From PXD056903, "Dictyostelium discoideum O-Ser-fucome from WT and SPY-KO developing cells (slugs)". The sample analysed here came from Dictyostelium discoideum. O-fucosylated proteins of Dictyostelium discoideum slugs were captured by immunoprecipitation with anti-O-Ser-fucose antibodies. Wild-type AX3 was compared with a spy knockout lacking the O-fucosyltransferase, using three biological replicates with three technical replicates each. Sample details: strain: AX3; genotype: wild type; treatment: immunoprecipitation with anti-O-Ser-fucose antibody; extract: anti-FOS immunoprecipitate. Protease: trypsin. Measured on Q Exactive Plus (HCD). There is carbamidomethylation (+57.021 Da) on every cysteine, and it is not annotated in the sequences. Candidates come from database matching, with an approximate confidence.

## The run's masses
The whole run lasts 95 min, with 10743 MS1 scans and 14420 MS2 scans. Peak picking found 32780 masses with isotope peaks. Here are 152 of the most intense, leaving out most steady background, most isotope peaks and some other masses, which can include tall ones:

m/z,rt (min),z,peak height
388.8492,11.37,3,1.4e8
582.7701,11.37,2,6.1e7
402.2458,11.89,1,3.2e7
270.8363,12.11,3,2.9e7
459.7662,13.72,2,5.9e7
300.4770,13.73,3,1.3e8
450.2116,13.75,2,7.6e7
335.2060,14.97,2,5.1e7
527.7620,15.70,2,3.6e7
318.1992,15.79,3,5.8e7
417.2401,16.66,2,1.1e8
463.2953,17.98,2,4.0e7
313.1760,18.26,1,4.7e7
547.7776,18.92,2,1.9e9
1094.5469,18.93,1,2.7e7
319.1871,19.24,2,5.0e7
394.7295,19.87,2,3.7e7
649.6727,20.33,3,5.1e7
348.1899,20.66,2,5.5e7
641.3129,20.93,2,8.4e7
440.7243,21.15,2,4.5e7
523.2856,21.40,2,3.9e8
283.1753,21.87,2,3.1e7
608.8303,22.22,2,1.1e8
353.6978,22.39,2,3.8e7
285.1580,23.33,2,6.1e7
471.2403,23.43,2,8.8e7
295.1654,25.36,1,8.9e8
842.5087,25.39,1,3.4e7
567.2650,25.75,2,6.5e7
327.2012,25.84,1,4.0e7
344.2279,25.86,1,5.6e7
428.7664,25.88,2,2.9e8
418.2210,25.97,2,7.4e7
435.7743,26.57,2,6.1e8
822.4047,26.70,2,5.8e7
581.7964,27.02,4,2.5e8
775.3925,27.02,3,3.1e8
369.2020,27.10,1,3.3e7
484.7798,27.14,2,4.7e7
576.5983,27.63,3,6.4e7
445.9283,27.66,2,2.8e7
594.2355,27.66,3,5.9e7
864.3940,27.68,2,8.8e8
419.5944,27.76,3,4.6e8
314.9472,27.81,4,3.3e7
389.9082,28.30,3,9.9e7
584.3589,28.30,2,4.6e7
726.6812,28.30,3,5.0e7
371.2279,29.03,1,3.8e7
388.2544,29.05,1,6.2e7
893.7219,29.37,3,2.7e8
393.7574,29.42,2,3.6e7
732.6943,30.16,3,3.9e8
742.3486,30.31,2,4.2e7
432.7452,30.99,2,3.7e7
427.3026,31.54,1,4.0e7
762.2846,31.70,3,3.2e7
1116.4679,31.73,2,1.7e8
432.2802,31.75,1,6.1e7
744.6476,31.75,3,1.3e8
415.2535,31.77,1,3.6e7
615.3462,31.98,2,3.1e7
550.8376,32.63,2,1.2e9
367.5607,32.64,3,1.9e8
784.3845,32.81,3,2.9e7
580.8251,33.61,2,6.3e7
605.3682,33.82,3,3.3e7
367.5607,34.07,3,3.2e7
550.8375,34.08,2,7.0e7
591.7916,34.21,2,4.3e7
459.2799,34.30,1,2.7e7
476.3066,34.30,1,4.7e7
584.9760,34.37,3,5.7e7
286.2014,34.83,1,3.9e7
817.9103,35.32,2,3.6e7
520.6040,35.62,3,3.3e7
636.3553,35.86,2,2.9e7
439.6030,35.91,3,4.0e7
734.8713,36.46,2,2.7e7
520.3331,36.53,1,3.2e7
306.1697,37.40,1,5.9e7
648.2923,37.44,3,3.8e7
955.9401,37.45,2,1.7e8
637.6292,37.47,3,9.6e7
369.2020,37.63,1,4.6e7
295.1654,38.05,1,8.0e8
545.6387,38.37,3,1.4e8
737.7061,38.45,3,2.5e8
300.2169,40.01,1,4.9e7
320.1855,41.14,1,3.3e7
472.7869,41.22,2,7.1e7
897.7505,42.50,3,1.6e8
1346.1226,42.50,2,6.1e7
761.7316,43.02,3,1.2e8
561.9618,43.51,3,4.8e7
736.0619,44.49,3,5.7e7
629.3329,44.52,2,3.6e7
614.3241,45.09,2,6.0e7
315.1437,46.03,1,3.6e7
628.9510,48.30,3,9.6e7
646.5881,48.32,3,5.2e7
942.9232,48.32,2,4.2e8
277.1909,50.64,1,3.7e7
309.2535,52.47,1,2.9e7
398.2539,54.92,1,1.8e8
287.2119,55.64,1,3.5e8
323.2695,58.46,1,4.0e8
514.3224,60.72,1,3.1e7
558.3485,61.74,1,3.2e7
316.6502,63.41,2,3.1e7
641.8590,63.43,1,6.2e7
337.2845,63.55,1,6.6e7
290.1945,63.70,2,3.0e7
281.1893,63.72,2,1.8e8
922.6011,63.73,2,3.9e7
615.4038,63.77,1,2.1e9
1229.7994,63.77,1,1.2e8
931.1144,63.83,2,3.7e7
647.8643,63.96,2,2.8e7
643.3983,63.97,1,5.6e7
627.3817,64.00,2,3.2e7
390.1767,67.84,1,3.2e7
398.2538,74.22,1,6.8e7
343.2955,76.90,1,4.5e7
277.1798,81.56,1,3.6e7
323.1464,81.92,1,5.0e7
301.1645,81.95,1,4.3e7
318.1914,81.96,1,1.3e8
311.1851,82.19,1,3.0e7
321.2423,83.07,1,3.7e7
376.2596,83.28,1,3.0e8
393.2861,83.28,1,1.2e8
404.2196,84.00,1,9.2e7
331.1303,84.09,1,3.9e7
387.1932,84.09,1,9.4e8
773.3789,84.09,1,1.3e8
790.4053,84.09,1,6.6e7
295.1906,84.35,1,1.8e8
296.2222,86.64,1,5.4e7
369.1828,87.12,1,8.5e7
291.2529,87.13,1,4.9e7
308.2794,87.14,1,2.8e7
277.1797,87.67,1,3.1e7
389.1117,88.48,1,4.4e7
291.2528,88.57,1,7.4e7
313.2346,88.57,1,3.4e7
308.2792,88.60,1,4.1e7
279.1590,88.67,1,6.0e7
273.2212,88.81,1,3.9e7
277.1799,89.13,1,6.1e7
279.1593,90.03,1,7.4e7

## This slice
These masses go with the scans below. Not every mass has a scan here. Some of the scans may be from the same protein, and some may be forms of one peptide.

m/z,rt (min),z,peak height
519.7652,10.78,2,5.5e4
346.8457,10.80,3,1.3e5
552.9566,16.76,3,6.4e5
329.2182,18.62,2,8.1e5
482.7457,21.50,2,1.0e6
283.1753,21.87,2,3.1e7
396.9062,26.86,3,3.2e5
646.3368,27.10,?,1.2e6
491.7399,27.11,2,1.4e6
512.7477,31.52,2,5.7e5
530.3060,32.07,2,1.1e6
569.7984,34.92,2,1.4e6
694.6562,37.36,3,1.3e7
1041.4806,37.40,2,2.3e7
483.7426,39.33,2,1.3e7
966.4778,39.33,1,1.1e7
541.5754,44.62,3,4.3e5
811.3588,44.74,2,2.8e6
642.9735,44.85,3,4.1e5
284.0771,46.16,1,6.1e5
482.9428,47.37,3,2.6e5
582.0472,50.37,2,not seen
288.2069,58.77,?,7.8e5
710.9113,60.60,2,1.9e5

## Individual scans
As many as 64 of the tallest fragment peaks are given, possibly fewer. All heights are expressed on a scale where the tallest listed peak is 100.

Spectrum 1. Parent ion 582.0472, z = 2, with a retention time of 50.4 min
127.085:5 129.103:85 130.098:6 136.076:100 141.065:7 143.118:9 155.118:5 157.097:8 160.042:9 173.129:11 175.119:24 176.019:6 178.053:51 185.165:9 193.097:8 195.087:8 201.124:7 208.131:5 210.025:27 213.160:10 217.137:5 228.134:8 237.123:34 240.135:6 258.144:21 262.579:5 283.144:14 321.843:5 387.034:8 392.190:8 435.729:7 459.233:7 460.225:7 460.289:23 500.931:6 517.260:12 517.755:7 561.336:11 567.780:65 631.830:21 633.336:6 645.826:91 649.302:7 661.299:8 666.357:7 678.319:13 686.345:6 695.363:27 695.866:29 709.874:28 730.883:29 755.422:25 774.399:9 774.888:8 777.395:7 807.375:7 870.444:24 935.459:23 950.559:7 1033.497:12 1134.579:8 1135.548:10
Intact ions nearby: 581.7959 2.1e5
Suggested sequence: no confident match

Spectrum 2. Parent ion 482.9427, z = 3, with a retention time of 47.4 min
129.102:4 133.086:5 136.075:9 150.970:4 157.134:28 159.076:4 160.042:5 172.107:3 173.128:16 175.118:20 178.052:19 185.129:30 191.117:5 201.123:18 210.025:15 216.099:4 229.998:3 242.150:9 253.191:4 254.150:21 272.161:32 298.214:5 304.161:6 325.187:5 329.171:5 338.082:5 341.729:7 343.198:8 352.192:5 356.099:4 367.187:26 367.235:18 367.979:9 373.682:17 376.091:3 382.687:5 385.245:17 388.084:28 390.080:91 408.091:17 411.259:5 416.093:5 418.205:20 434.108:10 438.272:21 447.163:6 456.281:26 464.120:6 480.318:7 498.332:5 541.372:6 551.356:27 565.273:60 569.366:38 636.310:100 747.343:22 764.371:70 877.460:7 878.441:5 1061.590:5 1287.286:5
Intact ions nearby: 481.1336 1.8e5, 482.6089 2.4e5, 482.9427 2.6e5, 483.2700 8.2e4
Suggested sequence: LASLALIQAFNER isolated at M+1
Conf.: 99%
Matched peaks: 157.134 -> a2, 159.076 -> AS internal, 173.128 -> SL-CO internal, 175.118 -> y1, 185.129 -> b2, 201.123 -> SL internal, 242.150 -> IQ internal, 254.150 -> b3-H2O, 272.161 -> b3, 298.214 -> LAL internal, 304.161 -> y2, 343.198 -> ASLA internal, 367.235 -> b4-H2O, 373.682 -> y6-H2O++, 382.687 -> y6++, 385.245 -> b4, 418.205 -> y3, 438.272 -> b5-H2O, 456.281 -> b5, 541.372 -> a6, 551.356 -> b6-H2O, 565.273 -> y4, 569.366 -> b6, 636.310 -> y5, 747.343 -> y6-NH3, 764.371 -> y6, 877.460 -> y7

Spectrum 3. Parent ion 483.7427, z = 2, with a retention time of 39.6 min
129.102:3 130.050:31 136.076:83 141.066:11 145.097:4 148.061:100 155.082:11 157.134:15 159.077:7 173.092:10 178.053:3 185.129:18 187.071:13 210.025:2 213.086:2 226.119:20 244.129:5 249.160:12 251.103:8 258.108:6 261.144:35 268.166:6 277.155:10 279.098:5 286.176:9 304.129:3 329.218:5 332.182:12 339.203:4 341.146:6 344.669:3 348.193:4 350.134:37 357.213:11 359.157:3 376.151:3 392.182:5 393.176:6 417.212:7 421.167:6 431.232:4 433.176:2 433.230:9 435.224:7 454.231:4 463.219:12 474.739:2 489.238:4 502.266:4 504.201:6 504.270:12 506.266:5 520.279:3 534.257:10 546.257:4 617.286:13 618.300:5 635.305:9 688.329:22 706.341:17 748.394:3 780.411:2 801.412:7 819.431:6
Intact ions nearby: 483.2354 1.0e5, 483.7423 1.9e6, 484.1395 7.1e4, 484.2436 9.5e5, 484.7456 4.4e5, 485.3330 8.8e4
Suggested sequence: ADYIATALE
Conf.: 99%
Matched peaks: 130.050 -> y1-H2O, 136.076 -> imm Y, 145.097 -> AT-CO internal, 148.061 -> y1, 155.082 -> AT-H2O internal, 157.134 -> IA-CO internal, 159.077 -> a2, 173.092 -> AT internal, 185.129 -> IA internal, 187.071 -> b2, 226.119 -> ATA-H2O internal, 244.129 -> ATA internal, 249.160 -> YI-CO internal, 251.103 -> DY-CO internal, 261.144 -> y2, 268.166 -> IAT-H2O internal, 277.155 -> YI internal, 279.098 -> DY internal, 286.176 -> IAT internal, 332.182 -> y3, 348.193 -> YIA internal, 350.134 -> b3, 357.213 -> IATA internal, 392.182 -> DYI internal, 433.230 -> y4, 435.224 -> a4, 463.219 -> b4, 474.739 -> precursor-H2O++, 504.270 -> y5, 534.257 -> b5, 635.305 -> b6, 688.329 -> b7-H2O, 706.341 -> b7, 780.411 -> y7, 801.412 -> b8-H2O, 819.431 -> b8

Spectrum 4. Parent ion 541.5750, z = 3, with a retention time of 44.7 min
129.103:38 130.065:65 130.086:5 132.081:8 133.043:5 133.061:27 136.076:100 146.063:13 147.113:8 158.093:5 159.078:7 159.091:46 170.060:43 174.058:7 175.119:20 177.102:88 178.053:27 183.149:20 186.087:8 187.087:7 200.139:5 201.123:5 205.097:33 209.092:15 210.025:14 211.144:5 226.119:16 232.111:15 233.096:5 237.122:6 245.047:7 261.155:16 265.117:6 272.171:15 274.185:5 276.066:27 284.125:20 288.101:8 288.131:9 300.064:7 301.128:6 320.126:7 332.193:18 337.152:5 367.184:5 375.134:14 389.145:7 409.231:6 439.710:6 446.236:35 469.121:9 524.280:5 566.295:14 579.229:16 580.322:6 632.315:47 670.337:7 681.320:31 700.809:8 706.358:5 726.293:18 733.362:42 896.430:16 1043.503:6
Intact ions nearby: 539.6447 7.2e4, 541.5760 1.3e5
Suggested sequence: GFDCVFYTWNANK isolated at M+1
Conf.: 99%
Matched peaks: 129.103 -> y1-H2O, 130.086 -> y1-NH3, 133.043 -> imm C(cam), 136.076 -> imm Y, 147.113 -> y1, 158.093 -> NA-CO internal, 159.091 -> imm W, 177.102 -> a2, 186.087 -> NA internal, 187.087 -> b2-H2O, 205.097 -> b2, 237.122 -> YT-CO internal, 261.155 -> y2, 265.117 -> YT internal, 276.066 -> DC internal, 301.128 -> WN internal, 320.126 -> b3, 332.193 -> y3, 367.184 -> y6++, 375.134 -> DCV internal, 439.710 -> y7-H2O++, 446.236 -> y4, 579.229 -> b5, 632.315 -> y5, 726.293 -> b6, 733.362 -> y6, 896.430 -> y7, 1043.503 -> y8

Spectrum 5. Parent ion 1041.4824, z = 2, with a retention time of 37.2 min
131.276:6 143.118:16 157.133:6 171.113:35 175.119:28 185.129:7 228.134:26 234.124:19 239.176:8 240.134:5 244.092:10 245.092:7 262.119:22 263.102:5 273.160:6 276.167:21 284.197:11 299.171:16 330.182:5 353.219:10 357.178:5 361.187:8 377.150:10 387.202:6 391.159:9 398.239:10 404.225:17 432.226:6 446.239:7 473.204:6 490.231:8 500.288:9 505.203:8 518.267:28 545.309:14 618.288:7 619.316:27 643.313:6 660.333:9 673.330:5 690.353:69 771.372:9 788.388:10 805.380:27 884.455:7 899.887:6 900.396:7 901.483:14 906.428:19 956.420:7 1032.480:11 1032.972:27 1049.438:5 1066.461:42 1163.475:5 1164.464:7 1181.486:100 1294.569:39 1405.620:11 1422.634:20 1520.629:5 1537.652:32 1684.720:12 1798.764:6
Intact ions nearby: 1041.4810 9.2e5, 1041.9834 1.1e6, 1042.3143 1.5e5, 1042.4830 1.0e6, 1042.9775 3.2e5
Suggested sequence: VALNFDQIDCTDATNQTR
Conf.: 99%
Matched peaks: 143.118 -> a2, 157.133 -> AL-CO internal, 171.113 -> b2, 175.119 -> y1, 185.129 -> AL internal, 228.134 -> LN internal, 234.124 -> NF-CO internal, 244.092 -> DQ internal, 262.119 -> NF internal, 263.102 -> FD internal, 276.167 -> y2, 284.197 -> b3, 299.171 -> ALN internal, 357.178 -> DQI internal, 387.202 -> y3-NH3, 391.159 -> FDQ internal, 398.239 -> b4, 404.225 -> y3, 446.239 -> ALNF internal, 490.231 -> LNFD internal, 505.203 -> NFDQ internal, 518.267 -> y4, 545.309 -> b5, 619.316 -> y5, 643.313 -> b6-NH3, 660.333 -> b6, 673.330 -> y6-NH3, 690.353 -> y6, 771.372 -> b7-NH3, 788.388 -> b7, 805.380 -> y7, 884.455 -> b8-NH3, 899.887 -> y15++, 900.396 -> y15++ M+1, 901.483 -> b8, 906.428 -> y8, 1032.480 -> precursor-H2O++, 1032.972 -> precursor-NH3++, 1049.438 -> y9-NH3, 1066.461 -> y9, 1163.475 -> y10-H2O, 1164.464 -> y10-NH3, 1181.486 -> y10, 1294.569 -> y11, 1422.634 -> y12, 1520.629 -> y13-NH3, 1537.652 -> y13, 1684.720 -> y14, 1798.764 -> y15

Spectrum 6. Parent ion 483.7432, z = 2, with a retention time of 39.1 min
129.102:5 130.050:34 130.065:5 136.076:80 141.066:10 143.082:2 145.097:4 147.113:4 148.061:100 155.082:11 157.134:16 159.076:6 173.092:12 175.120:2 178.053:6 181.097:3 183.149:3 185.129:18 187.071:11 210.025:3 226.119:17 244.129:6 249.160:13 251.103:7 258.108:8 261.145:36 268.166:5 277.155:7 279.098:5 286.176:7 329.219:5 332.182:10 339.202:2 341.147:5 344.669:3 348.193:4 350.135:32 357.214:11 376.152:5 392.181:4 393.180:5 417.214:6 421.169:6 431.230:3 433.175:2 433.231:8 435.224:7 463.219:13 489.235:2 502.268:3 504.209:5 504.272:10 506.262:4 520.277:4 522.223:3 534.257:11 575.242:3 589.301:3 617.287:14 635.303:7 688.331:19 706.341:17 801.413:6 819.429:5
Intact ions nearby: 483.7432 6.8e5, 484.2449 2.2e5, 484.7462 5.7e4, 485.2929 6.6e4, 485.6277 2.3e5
The same precursor as scan 3. Recurring here: that scan's b6, b7, b8, y1, y2, y3, y4 and y5.
Suggested sequence: ADYIATALE
Conf.: 99%
Matched peaks: 130.050 -> y1-H2O, 136.076 -> imm Y, 145.097 -> AT-CO internal, 148.061 -> y1, 155.082 -> AT-H2O internal, 157.134 -> IA-CO internal, 159.076 -> a2, 173.092 -> AT internal, 185.129 -> IA internal, 187.071 -> b2, 226.119 -> ATA-H2O internal, 244.129 -> ATA internal, 249.160 -> YI-CO internal, 251.103 -> DY-CO internal, 261.145 -> y2, 268.166 -> IAT-H2O internal, 277.155 -> YI internal, 279.098 -> DY internal, 286.176 -> IAT internal, 332.182 -> y3, 348.193 -> YIA internal, 350.135 -> b3, 357.214 -> IATA internal, 392.181 -> DYI internal, 433.231 -> y4, 435.224 -> a4, 463.219 -> b4, 504.272 -> y5, 506.262 -> a5, 534.257 -> b5, 635.303 -> b6, 688.331 -> b7-H2O, 706.341 -> b7, 801.413 -> b8-H2O, 819.429 -> b8

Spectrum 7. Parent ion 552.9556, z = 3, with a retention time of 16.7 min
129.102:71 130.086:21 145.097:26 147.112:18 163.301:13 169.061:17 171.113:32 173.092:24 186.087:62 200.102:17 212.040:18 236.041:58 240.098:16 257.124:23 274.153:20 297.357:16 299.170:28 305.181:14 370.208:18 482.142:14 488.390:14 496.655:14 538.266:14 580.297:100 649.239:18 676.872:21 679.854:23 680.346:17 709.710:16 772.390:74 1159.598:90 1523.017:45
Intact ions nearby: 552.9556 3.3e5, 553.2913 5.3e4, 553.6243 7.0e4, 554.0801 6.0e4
Suggested sequence: IGQAQPEDGKQISTGK
Conf.: 90%
Matched peaks: 129.102 -> y1-H2O, 130.086 -> y1-NH3, 147.112 -> y1, 171.113 -> b2, 186.087 -> GQ internal, 200.102 -> QA internal, 257.124 -> GQA internal, 299.170 -> b3, 305.181 -> y3, 370.208 -> b4, 580.297 -> y11++, 679.854 -> y13++, 772.390 -> y15++, 1159.598 -> y11

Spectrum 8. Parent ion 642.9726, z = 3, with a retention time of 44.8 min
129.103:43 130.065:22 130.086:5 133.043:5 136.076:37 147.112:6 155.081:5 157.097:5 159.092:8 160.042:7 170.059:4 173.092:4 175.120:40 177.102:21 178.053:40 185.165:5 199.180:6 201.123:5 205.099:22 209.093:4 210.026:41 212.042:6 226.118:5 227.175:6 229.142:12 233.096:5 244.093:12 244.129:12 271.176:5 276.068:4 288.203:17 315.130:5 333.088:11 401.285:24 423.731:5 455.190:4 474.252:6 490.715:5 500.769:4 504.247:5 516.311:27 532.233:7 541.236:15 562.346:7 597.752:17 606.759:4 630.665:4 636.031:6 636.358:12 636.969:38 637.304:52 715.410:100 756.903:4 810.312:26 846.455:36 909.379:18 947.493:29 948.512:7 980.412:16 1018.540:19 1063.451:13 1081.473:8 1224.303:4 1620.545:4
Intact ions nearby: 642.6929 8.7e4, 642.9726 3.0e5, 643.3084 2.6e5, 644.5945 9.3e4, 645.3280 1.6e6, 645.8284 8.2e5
Suggested sequence: DKYCGDAVATMAQDILR
Conf.: 98%
Matched peaks: 133.043 -> imm C(cam), 136.076 -> imm Y, 155.081 -> AT-H2O internal, 173.092 -> AT internal, 175.120 -> y1, 199.180 -> IL-CO internal, 205.099 -> TM-CO internal, 226.118 -> b2-H2O, 227.175 -> IL internal, 233.096 -> TM internal, 244.093 -> QD internal, 244.129 -> b2, 271.176 -> y2-NH3, 288.203 -> y2, 315.130 -> AQD internal, 333.088 -> CGD internal, 401.285 -> y3, 423.731 -> y7++, 455.190 -> b8++, 474.252 -> y8++, 490.715 -> b9++, 500.769 -> y9-H2O++, 516.311 -> y4, 532.233 -> b10-H2O++, 541.236 -> b10++, 597.752 -> b11-H2O++, 606.759 -> b11++, 636.969 -> precursor-H2O+++, 637.304 -> precursor-NH3+++, 715.410 -> y6, 810.312 -> b7, 846.455 -> y7, 909.379 -> b8, 947.493 -> y8, 980.412 -> b9, 1018.540 -> y9, 1063.451 -> b10-H2O, 1081.473 -> b10

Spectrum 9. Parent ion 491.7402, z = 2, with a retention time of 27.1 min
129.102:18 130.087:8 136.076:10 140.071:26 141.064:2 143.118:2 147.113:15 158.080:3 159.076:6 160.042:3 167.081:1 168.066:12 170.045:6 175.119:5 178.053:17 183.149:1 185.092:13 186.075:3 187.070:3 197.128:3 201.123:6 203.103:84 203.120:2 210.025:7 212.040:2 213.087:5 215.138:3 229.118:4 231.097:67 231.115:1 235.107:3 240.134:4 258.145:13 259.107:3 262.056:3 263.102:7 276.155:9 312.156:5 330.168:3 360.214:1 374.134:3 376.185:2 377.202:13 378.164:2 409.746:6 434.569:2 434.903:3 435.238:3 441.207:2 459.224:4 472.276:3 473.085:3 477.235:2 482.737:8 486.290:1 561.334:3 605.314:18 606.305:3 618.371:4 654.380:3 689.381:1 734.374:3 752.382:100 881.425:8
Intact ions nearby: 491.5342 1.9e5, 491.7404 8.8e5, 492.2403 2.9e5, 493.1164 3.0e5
Suggested sequence: TEFDLTEK
Conf.: 99%
Matched peaks: 129.102 -> y1-H2O, 130.087 -> y1-NH3, 147.113 -> y1, 197.128 -> LT-H2O internal, 201.123 -> DL-CO internal, 203.103 -> a2, 213.087 -> b2-H2O, 215.138 -> LT internal, 229.118 -> DL internal, 231.097 -> b2, 235.107 -> FD-CO internal, 258.145 -> y2-H2O, 263.102 -> FD internal, 276.155 -> y2, 312.156 -> DLT-H2O internal, 330.168 -> DLT internal, 376.185 -> FDL internal, 377.202 -> y3, 378.164 -> b3, 472.276 -> y4-H2O, 477.235 -> FDLT internal, 482.737 -> precursor-H2O++, 605.314 -> y5, 734.374 -> y6-H2O, 752.382 -> y6, 881.425 -> y7

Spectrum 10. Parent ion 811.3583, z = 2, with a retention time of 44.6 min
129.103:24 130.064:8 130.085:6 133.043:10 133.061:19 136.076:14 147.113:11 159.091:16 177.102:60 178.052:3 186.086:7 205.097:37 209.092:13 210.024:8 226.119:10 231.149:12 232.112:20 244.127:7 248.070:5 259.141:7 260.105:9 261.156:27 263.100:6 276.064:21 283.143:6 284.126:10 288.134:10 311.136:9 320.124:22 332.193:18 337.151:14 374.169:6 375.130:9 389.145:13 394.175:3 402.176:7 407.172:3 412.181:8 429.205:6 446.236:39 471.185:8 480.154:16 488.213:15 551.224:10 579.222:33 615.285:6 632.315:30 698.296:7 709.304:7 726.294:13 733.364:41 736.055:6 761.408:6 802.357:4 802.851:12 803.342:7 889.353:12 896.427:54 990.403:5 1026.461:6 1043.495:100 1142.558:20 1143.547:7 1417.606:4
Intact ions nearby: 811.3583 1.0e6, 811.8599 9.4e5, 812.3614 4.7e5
Suggested sequence: GFDCVFYTWNANK
Conf.: 99%
Matched peaks: 129.103 -> y1-H2O, 130.085 -> y1-NH3, 133.043 -> imm C(cam), 136.076 -> imm Y, 147.113 -> y1, 159.091 -> imm W, 177.102 -> a2, 186.086 -> NA internal, 205.097 -> b2, 232.112 -> CV-CO internal, 244.127 -> y2-NH3, 248.070 -> DC-CO internal, 260.105 -> CV internal, 261.156 -> y2, 263.100 -> FD internal, 276.064 -> DC internal, 288.134 -> TW internal, 320.124 -> b3, 332.193 -> y3, 375.130 -> DCV internal, 402.176 -> TWN internal, 407.172 -> CVF internal, 429.205 -> y4-NH3, 446.236 -> y4, 480.154 -> b4, 579.222 -> b5, 615.285 -> y5-NH3, 632.315 -> y5, 698.296 -> a6, 726.294 -> b6, 733.364 -> y6, 802.357 -> precursor-H2O++, 802.851 -> precursor-NH3++, 889.353 -> b7, 896.427 -> y7, 990.403 -> b8, 1026.461 -> y8-NH3, 1043.495 -> y8, 1142.558 -> y9

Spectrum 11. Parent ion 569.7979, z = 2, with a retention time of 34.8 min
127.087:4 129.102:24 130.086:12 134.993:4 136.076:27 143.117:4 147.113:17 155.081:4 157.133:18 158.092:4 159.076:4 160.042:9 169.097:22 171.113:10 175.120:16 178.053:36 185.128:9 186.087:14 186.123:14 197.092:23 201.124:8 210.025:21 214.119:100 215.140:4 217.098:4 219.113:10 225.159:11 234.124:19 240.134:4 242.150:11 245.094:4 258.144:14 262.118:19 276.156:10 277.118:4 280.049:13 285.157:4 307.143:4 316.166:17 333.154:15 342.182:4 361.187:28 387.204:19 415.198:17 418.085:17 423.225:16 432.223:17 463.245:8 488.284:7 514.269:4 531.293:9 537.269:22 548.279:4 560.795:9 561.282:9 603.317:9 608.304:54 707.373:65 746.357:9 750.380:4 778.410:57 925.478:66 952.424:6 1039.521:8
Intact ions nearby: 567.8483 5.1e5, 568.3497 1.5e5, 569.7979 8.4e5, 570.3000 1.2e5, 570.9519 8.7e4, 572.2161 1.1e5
Suggested sequence: VNFAVANFEK
Conf.: 99%
Matched peaks: 129.102 -> y1-H2O, 130.086 -> y1-NH3, 143.117 -> AV-CO internal, 147.113 -> y1, 158.092 -> AN-CO internal, 171.113 -> AV internal, 186.087 -> AN internal, 186.123 -> a2, 197.092 -> b2-NH3, 214.119 -> b2, 219.113 -> FA internal, 234.124 -> NF-CO internal, 242.150 -> AVA internal, 258.144 -> y2-H2O, 262.118 -> NF internal, 276.156 -> y2, 277.118 -> FE internal, 285.157 -> VAN internal, 333.154 -> NFA internal, 361.187 -> b3, 415.198 -> b4-NH3, 423.225 -> y3, 432.223 -> b4, 463.245 -> y8++, 514.269 -> b5-NH3, 531.293 -> b5, 537.269 -> y4, 560.795 -> precursor-H2O++, 561.282 -> precursor-NH3++, 608.304 -> y5, 707.373 -> y6, 778.410 -> y7, 925.478 -> y8, 1039.521 -> y9

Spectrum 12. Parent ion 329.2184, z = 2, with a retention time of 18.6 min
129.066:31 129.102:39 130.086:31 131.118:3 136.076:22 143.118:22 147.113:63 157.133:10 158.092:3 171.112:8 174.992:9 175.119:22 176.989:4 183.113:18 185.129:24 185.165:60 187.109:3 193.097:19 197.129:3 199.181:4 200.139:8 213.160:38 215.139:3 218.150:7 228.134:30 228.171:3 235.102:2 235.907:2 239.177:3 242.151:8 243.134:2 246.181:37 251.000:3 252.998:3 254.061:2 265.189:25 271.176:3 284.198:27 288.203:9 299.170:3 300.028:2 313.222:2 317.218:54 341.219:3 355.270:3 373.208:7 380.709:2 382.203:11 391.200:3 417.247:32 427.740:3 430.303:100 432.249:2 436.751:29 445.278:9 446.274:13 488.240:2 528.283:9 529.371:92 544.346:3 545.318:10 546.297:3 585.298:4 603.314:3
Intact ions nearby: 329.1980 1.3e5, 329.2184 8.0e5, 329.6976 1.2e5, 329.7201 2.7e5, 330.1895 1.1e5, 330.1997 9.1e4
Suggested sequence: GAVIAVK
Conf.: 99%
Matched peaks: 129.066 -> b2, 129.102 -> y1-H2O, 130.086 -> y1-NH3, 143.118 -> AV-CO internal, 147.113 -> y1, 157.133 -> IA-CO internal, 171.112 -> AV internal, 185.129 -> IA internal, 185.165 -> VI-CO internal, 200.139 -> a3, 213.160 -> VI internal, 228.134 -> b3, 228.171 -> y2-H2O, 246.181 -> y2, 265.189 -> y5++, 284.198 -> AVI internal, 313.222 -> a4, 317.218 -> y3, 341.219 -> b4, 430.303 -> y4, 529.371 -> y5

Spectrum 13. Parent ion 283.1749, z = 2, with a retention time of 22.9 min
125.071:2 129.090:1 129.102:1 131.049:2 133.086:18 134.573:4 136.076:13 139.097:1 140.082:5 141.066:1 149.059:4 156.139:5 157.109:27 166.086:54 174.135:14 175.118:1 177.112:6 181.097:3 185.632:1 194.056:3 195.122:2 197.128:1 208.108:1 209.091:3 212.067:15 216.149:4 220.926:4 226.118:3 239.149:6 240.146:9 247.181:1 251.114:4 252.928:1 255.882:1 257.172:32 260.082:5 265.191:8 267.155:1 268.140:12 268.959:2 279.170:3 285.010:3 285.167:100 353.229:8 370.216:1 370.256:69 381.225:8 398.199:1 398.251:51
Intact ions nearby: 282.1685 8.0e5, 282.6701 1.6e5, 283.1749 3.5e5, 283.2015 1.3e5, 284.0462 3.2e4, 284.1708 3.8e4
Suggested sequence: not identified

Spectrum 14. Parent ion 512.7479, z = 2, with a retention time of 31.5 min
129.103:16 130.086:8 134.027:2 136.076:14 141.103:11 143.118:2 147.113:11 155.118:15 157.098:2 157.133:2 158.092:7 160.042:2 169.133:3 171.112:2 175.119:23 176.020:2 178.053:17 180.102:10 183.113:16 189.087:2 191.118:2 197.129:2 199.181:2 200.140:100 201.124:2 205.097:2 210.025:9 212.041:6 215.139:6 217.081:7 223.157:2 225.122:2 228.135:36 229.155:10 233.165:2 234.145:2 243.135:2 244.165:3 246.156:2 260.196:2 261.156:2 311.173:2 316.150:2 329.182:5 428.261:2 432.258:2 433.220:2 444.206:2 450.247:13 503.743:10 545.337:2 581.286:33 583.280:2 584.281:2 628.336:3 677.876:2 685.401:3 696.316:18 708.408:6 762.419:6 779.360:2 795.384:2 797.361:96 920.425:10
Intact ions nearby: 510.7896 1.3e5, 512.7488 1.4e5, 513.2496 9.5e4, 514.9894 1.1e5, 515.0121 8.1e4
Suggested sequence: NITDMGFAR
Conf.: 99%
Matched peaks: 158.092 -> y1-NH3, 175.119 -> y1, 189.087 -> TD-CO internal, 197.129 -> IT-H2O internal, 200.140 -> a2, 205.097 -> GF internal, 215.139 -> IT internal, 217.081 -> TD internal, 228.135 -> b2, 246.156 -> y2, 311.173 -> b3-H2O, 329.182 -> b3, 433.220 -> y4-NH3, 444.206 -> b4, 450.247 -> y4, 503.743 -> precursor-H2O++, 581.286 -> y5, 696.316 -> y6, 779.360 -> y7-H2O, 797.361 -> y7

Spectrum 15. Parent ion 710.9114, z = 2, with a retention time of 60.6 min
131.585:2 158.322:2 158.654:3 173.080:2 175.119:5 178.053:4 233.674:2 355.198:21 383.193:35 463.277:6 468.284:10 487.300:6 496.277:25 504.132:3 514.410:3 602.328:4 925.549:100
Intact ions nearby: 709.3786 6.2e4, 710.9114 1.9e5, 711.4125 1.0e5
Suggested sequence: (pyro)-QSALIPLLDLAQR
Conf.: 90%
Matched peaks: 175.119 -> y1, 355.198 -> a4, 383.193 -> b4, 463.277 -> y8++, 468.284 -> a5, 487.300 -> y4, 496.277 -> b5, 602.328 -> y5, 925.549 -> y8

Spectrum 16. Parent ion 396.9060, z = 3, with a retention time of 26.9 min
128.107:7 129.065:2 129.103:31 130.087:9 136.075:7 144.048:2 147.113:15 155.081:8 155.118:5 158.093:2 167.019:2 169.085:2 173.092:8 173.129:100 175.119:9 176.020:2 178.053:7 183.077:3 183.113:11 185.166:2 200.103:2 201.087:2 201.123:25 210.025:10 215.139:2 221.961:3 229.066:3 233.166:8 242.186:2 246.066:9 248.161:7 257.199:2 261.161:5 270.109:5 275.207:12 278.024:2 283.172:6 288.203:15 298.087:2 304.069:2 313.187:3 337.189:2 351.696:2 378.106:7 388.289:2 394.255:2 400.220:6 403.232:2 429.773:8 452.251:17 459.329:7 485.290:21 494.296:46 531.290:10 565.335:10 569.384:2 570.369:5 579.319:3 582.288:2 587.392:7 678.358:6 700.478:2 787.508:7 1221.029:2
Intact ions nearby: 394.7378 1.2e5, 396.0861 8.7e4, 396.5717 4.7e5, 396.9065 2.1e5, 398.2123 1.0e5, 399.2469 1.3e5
Suggested sequence: SIEASLQAIKK isolated at M+1
Conf.: 99%
Matched peaks: 129.103 -> y1-H2O, 130.087 -> y1-NH3, 147.113 -> y1, 173.092 -> EA-CO internal, 173.129 -> a2, 183.077 -> EA-H2O internal, 183.113 -> b2-H2O, 200.103 -> QA internal, 201.087 -> EA internal, 201.123 -> b2, 242.186 -> IK internal, 257.199 -> y2-H2O, 275.207 -> y2, 313.187 -> LQA internal, 388.289 -> y3, 394.255 -> y7++, 400.220 -> ASLQ internal, 429.773 -> y8++, 459.329 -> y4, 485.290 -> y9-H2O++, 494.296 -> y9++, 587.392 -> y5, 700.478 -> y6, 787.508 -> y7

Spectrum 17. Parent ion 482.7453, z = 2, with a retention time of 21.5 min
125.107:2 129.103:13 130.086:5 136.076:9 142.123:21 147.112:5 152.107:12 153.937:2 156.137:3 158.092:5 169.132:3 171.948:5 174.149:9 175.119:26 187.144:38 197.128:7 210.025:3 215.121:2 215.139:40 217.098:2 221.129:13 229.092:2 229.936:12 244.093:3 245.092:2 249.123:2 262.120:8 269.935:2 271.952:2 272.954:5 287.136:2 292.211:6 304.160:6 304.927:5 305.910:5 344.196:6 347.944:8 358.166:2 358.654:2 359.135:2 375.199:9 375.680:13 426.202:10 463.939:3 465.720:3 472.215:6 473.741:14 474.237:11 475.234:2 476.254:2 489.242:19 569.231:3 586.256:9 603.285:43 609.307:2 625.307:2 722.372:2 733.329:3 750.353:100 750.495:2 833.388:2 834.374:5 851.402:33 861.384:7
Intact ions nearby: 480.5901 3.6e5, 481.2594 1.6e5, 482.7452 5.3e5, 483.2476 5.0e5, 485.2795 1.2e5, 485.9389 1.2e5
Suggested sequence: LTFNNAER
Conf.: 99%
Matched peaks: 158.092 -> y1-NH3, 175.119 -> y1, 187.144 -> a2, 197.128 -> b2-H2O, 215.139 -> b2, 221.129 -> TF-CO internal, 229.092 -> NN internal, 249.123 -> TF internal, 262.120 -> FN internal, 287.136 -> y2-NH3, 304.160 -> y2, 344.196 -> b3-H2O, 375.199 -> y3, 375.680 -> y6++, 426.202 -> y7++, 472.215 -> y4-NH3, 473.741 -> precursor-H2O++, 474.237 -> precursor-NH3++, 476.254 -> b4, 489.242 -> y4, 586.256 -> y5-NH3, 603.285 -> y5, 733.329 -> y6-NH3, 750.353 -> y6, 833.388 -> y7-H2O, 834.374 -> y7-NH3, 851.402 -> y7

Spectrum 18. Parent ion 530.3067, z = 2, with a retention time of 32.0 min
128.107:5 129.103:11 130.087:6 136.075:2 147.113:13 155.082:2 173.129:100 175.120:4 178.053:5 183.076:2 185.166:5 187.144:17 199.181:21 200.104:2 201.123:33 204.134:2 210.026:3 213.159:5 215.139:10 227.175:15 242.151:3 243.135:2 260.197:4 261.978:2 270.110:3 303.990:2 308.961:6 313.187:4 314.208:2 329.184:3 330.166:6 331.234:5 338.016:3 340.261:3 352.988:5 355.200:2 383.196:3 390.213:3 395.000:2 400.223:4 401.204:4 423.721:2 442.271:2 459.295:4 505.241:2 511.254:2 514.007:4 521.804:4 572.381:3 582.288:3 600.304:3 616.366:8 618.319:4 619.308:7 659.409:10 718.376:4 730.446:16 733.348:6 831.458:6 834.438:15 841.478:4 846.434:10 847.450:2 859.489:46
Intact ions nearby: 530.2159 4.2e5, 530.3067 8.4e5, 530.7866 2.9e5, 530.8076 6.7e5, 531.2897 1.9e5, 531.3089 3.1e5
Suggested sequence: SIEASLQAIK
Conf.: 99%
Matched peaks: 129.103 -> y1-H2O, 130.087 -> y1-NH3, 147.113 -> y1, 173.129 -> a2, 200.104 -> QA internal, 201.123 -> b2, 215.139 -> IE-CO internal, 242.151 -> LQ internal, 243.135 -> IE internal, 260.197 -> y2, 313.187 -> LQA internal, 314.208 -> y3-NH3, 329.184 -> SLQ internal, 330.166 -> b3, 331.234 -> y3, 383.196 -> b4-H2O, 401.204 -> b4, 442.271 -> y4-NH3, 459.295 -> y4, 572.381 -> y5, 659.409 -> y6, 730.446 -> y7, 841.478 -> y8-H2O, 859.489 -> y8

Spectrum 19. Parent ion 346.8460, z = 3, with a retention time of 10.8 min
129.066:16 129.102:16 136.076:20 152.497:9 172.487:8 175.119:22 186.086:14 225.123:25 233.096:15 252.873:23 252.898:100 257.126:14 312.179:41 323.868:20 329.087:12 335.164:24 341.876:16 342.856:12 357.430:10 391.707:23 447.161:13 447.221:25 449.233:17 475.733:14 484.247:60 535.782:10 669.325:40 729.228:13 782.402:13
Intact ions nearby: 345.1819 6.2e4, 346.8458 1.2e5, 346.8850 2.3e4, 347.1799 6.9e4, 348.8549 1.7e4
Suggested sequence: AGQLGYHHR
Conf.: 99%
Matched peaks: 129.066 -> b2, 136.076 -> imm Y, 175.119 -> y1, 186.086 -> GQ internal, 225.123 -> y3++, 257.126 -> b3, 312.179 -> y2, 335.164 -> y5++, 391.707 -> y6++, 447.221 -> y7-NH3++, 449.233 -> y3, 475.733 -> y8-NH3++, 484.247 -> y8++, 669.325 -> y5, 782.402 -> y6

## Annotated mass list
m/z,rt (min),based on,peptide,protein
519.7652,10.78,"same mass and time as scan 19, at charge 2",AGQLGYHHR,rpl3
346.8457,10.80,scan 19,AGQLGYHHR,rpl3
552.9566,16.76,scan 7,IGQAQPEDGKQISTGK,rpl3
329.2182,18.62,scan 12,GAVIAVK,cmfB
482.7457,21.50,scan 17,LTFNNAER,rcbA
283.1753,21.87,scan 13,not assigned,-
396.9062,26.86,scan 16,SIEASLQAIKK isolated at M+1,rpl3
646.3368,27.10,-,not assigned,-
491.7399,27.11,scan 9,TEFDLTEK,rpl3
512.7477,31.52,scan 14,NITDMGFAR,rcbA
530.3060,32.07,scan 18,SIEASLQAIK,rpl3
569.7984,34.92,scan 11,VNFAVANFEK,rpl3
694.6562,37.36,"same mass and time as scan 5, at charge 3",VALNFDQIDCTDATNQTR,dscC-1 (or a close relative)
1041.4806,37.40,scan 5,VALNFDQIDCTDATNQTR,dscC-1 (or a close relative)
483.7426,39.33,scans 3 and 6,ADYIATALE,dscC-1 (or a close relative)
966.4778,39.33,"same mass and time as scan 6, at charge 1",ADYIATALE,dscC-1 (or a close relative)
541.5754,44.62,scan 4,GFDCVFYTWNANK isolated at M+1,dscC-1
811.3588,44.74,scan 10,GFDCVFYTWNANK,dscC-1
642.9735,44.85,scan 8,DKYCGDAVATMAQDILR,cmfB
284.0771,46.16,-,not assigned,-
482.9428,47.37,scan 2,LASLALIQAFNER isolated at M+1,cmfB
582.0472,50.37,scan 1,not assigned,-
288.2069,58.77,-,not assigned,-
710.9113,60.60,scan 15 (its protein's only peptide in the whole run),(pyro)-QSALIPLLDLAQR,ndufv2 (rests on one peptide)

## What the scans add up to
- Scans 2, 8 and 12: 3 peptides of Conditioned medium factor receptor 1 (cmfB, Q9U641). These scans cover residues 117-133, 180-186 and 396-408 of its 510 residues.
- Scans 3, 4, 5, 6 and 10: 3 peptides of Discoidin-1 subunit B/C (dscC-1, P02887). These scans cover residues 198-215, 227-239 and 245-253 of its 253 residues. 2 of the peptides could also come from a close relative.
- Scans 7, 9, 11, 16, 18 and 19: 6 peptides of Large ribosomal subunit protein uL3 (rpl3, P34113). These scans cover residues 146-156, 195-204, 270-278 and 288-311 of its 398 residues.
- Scans 14 and 17: 2 peptides of UV excision repair protein RAD23 homolog (rcbA, Q54LV1). These scans cover residues 169-177 and 186-193 of its 342 residues.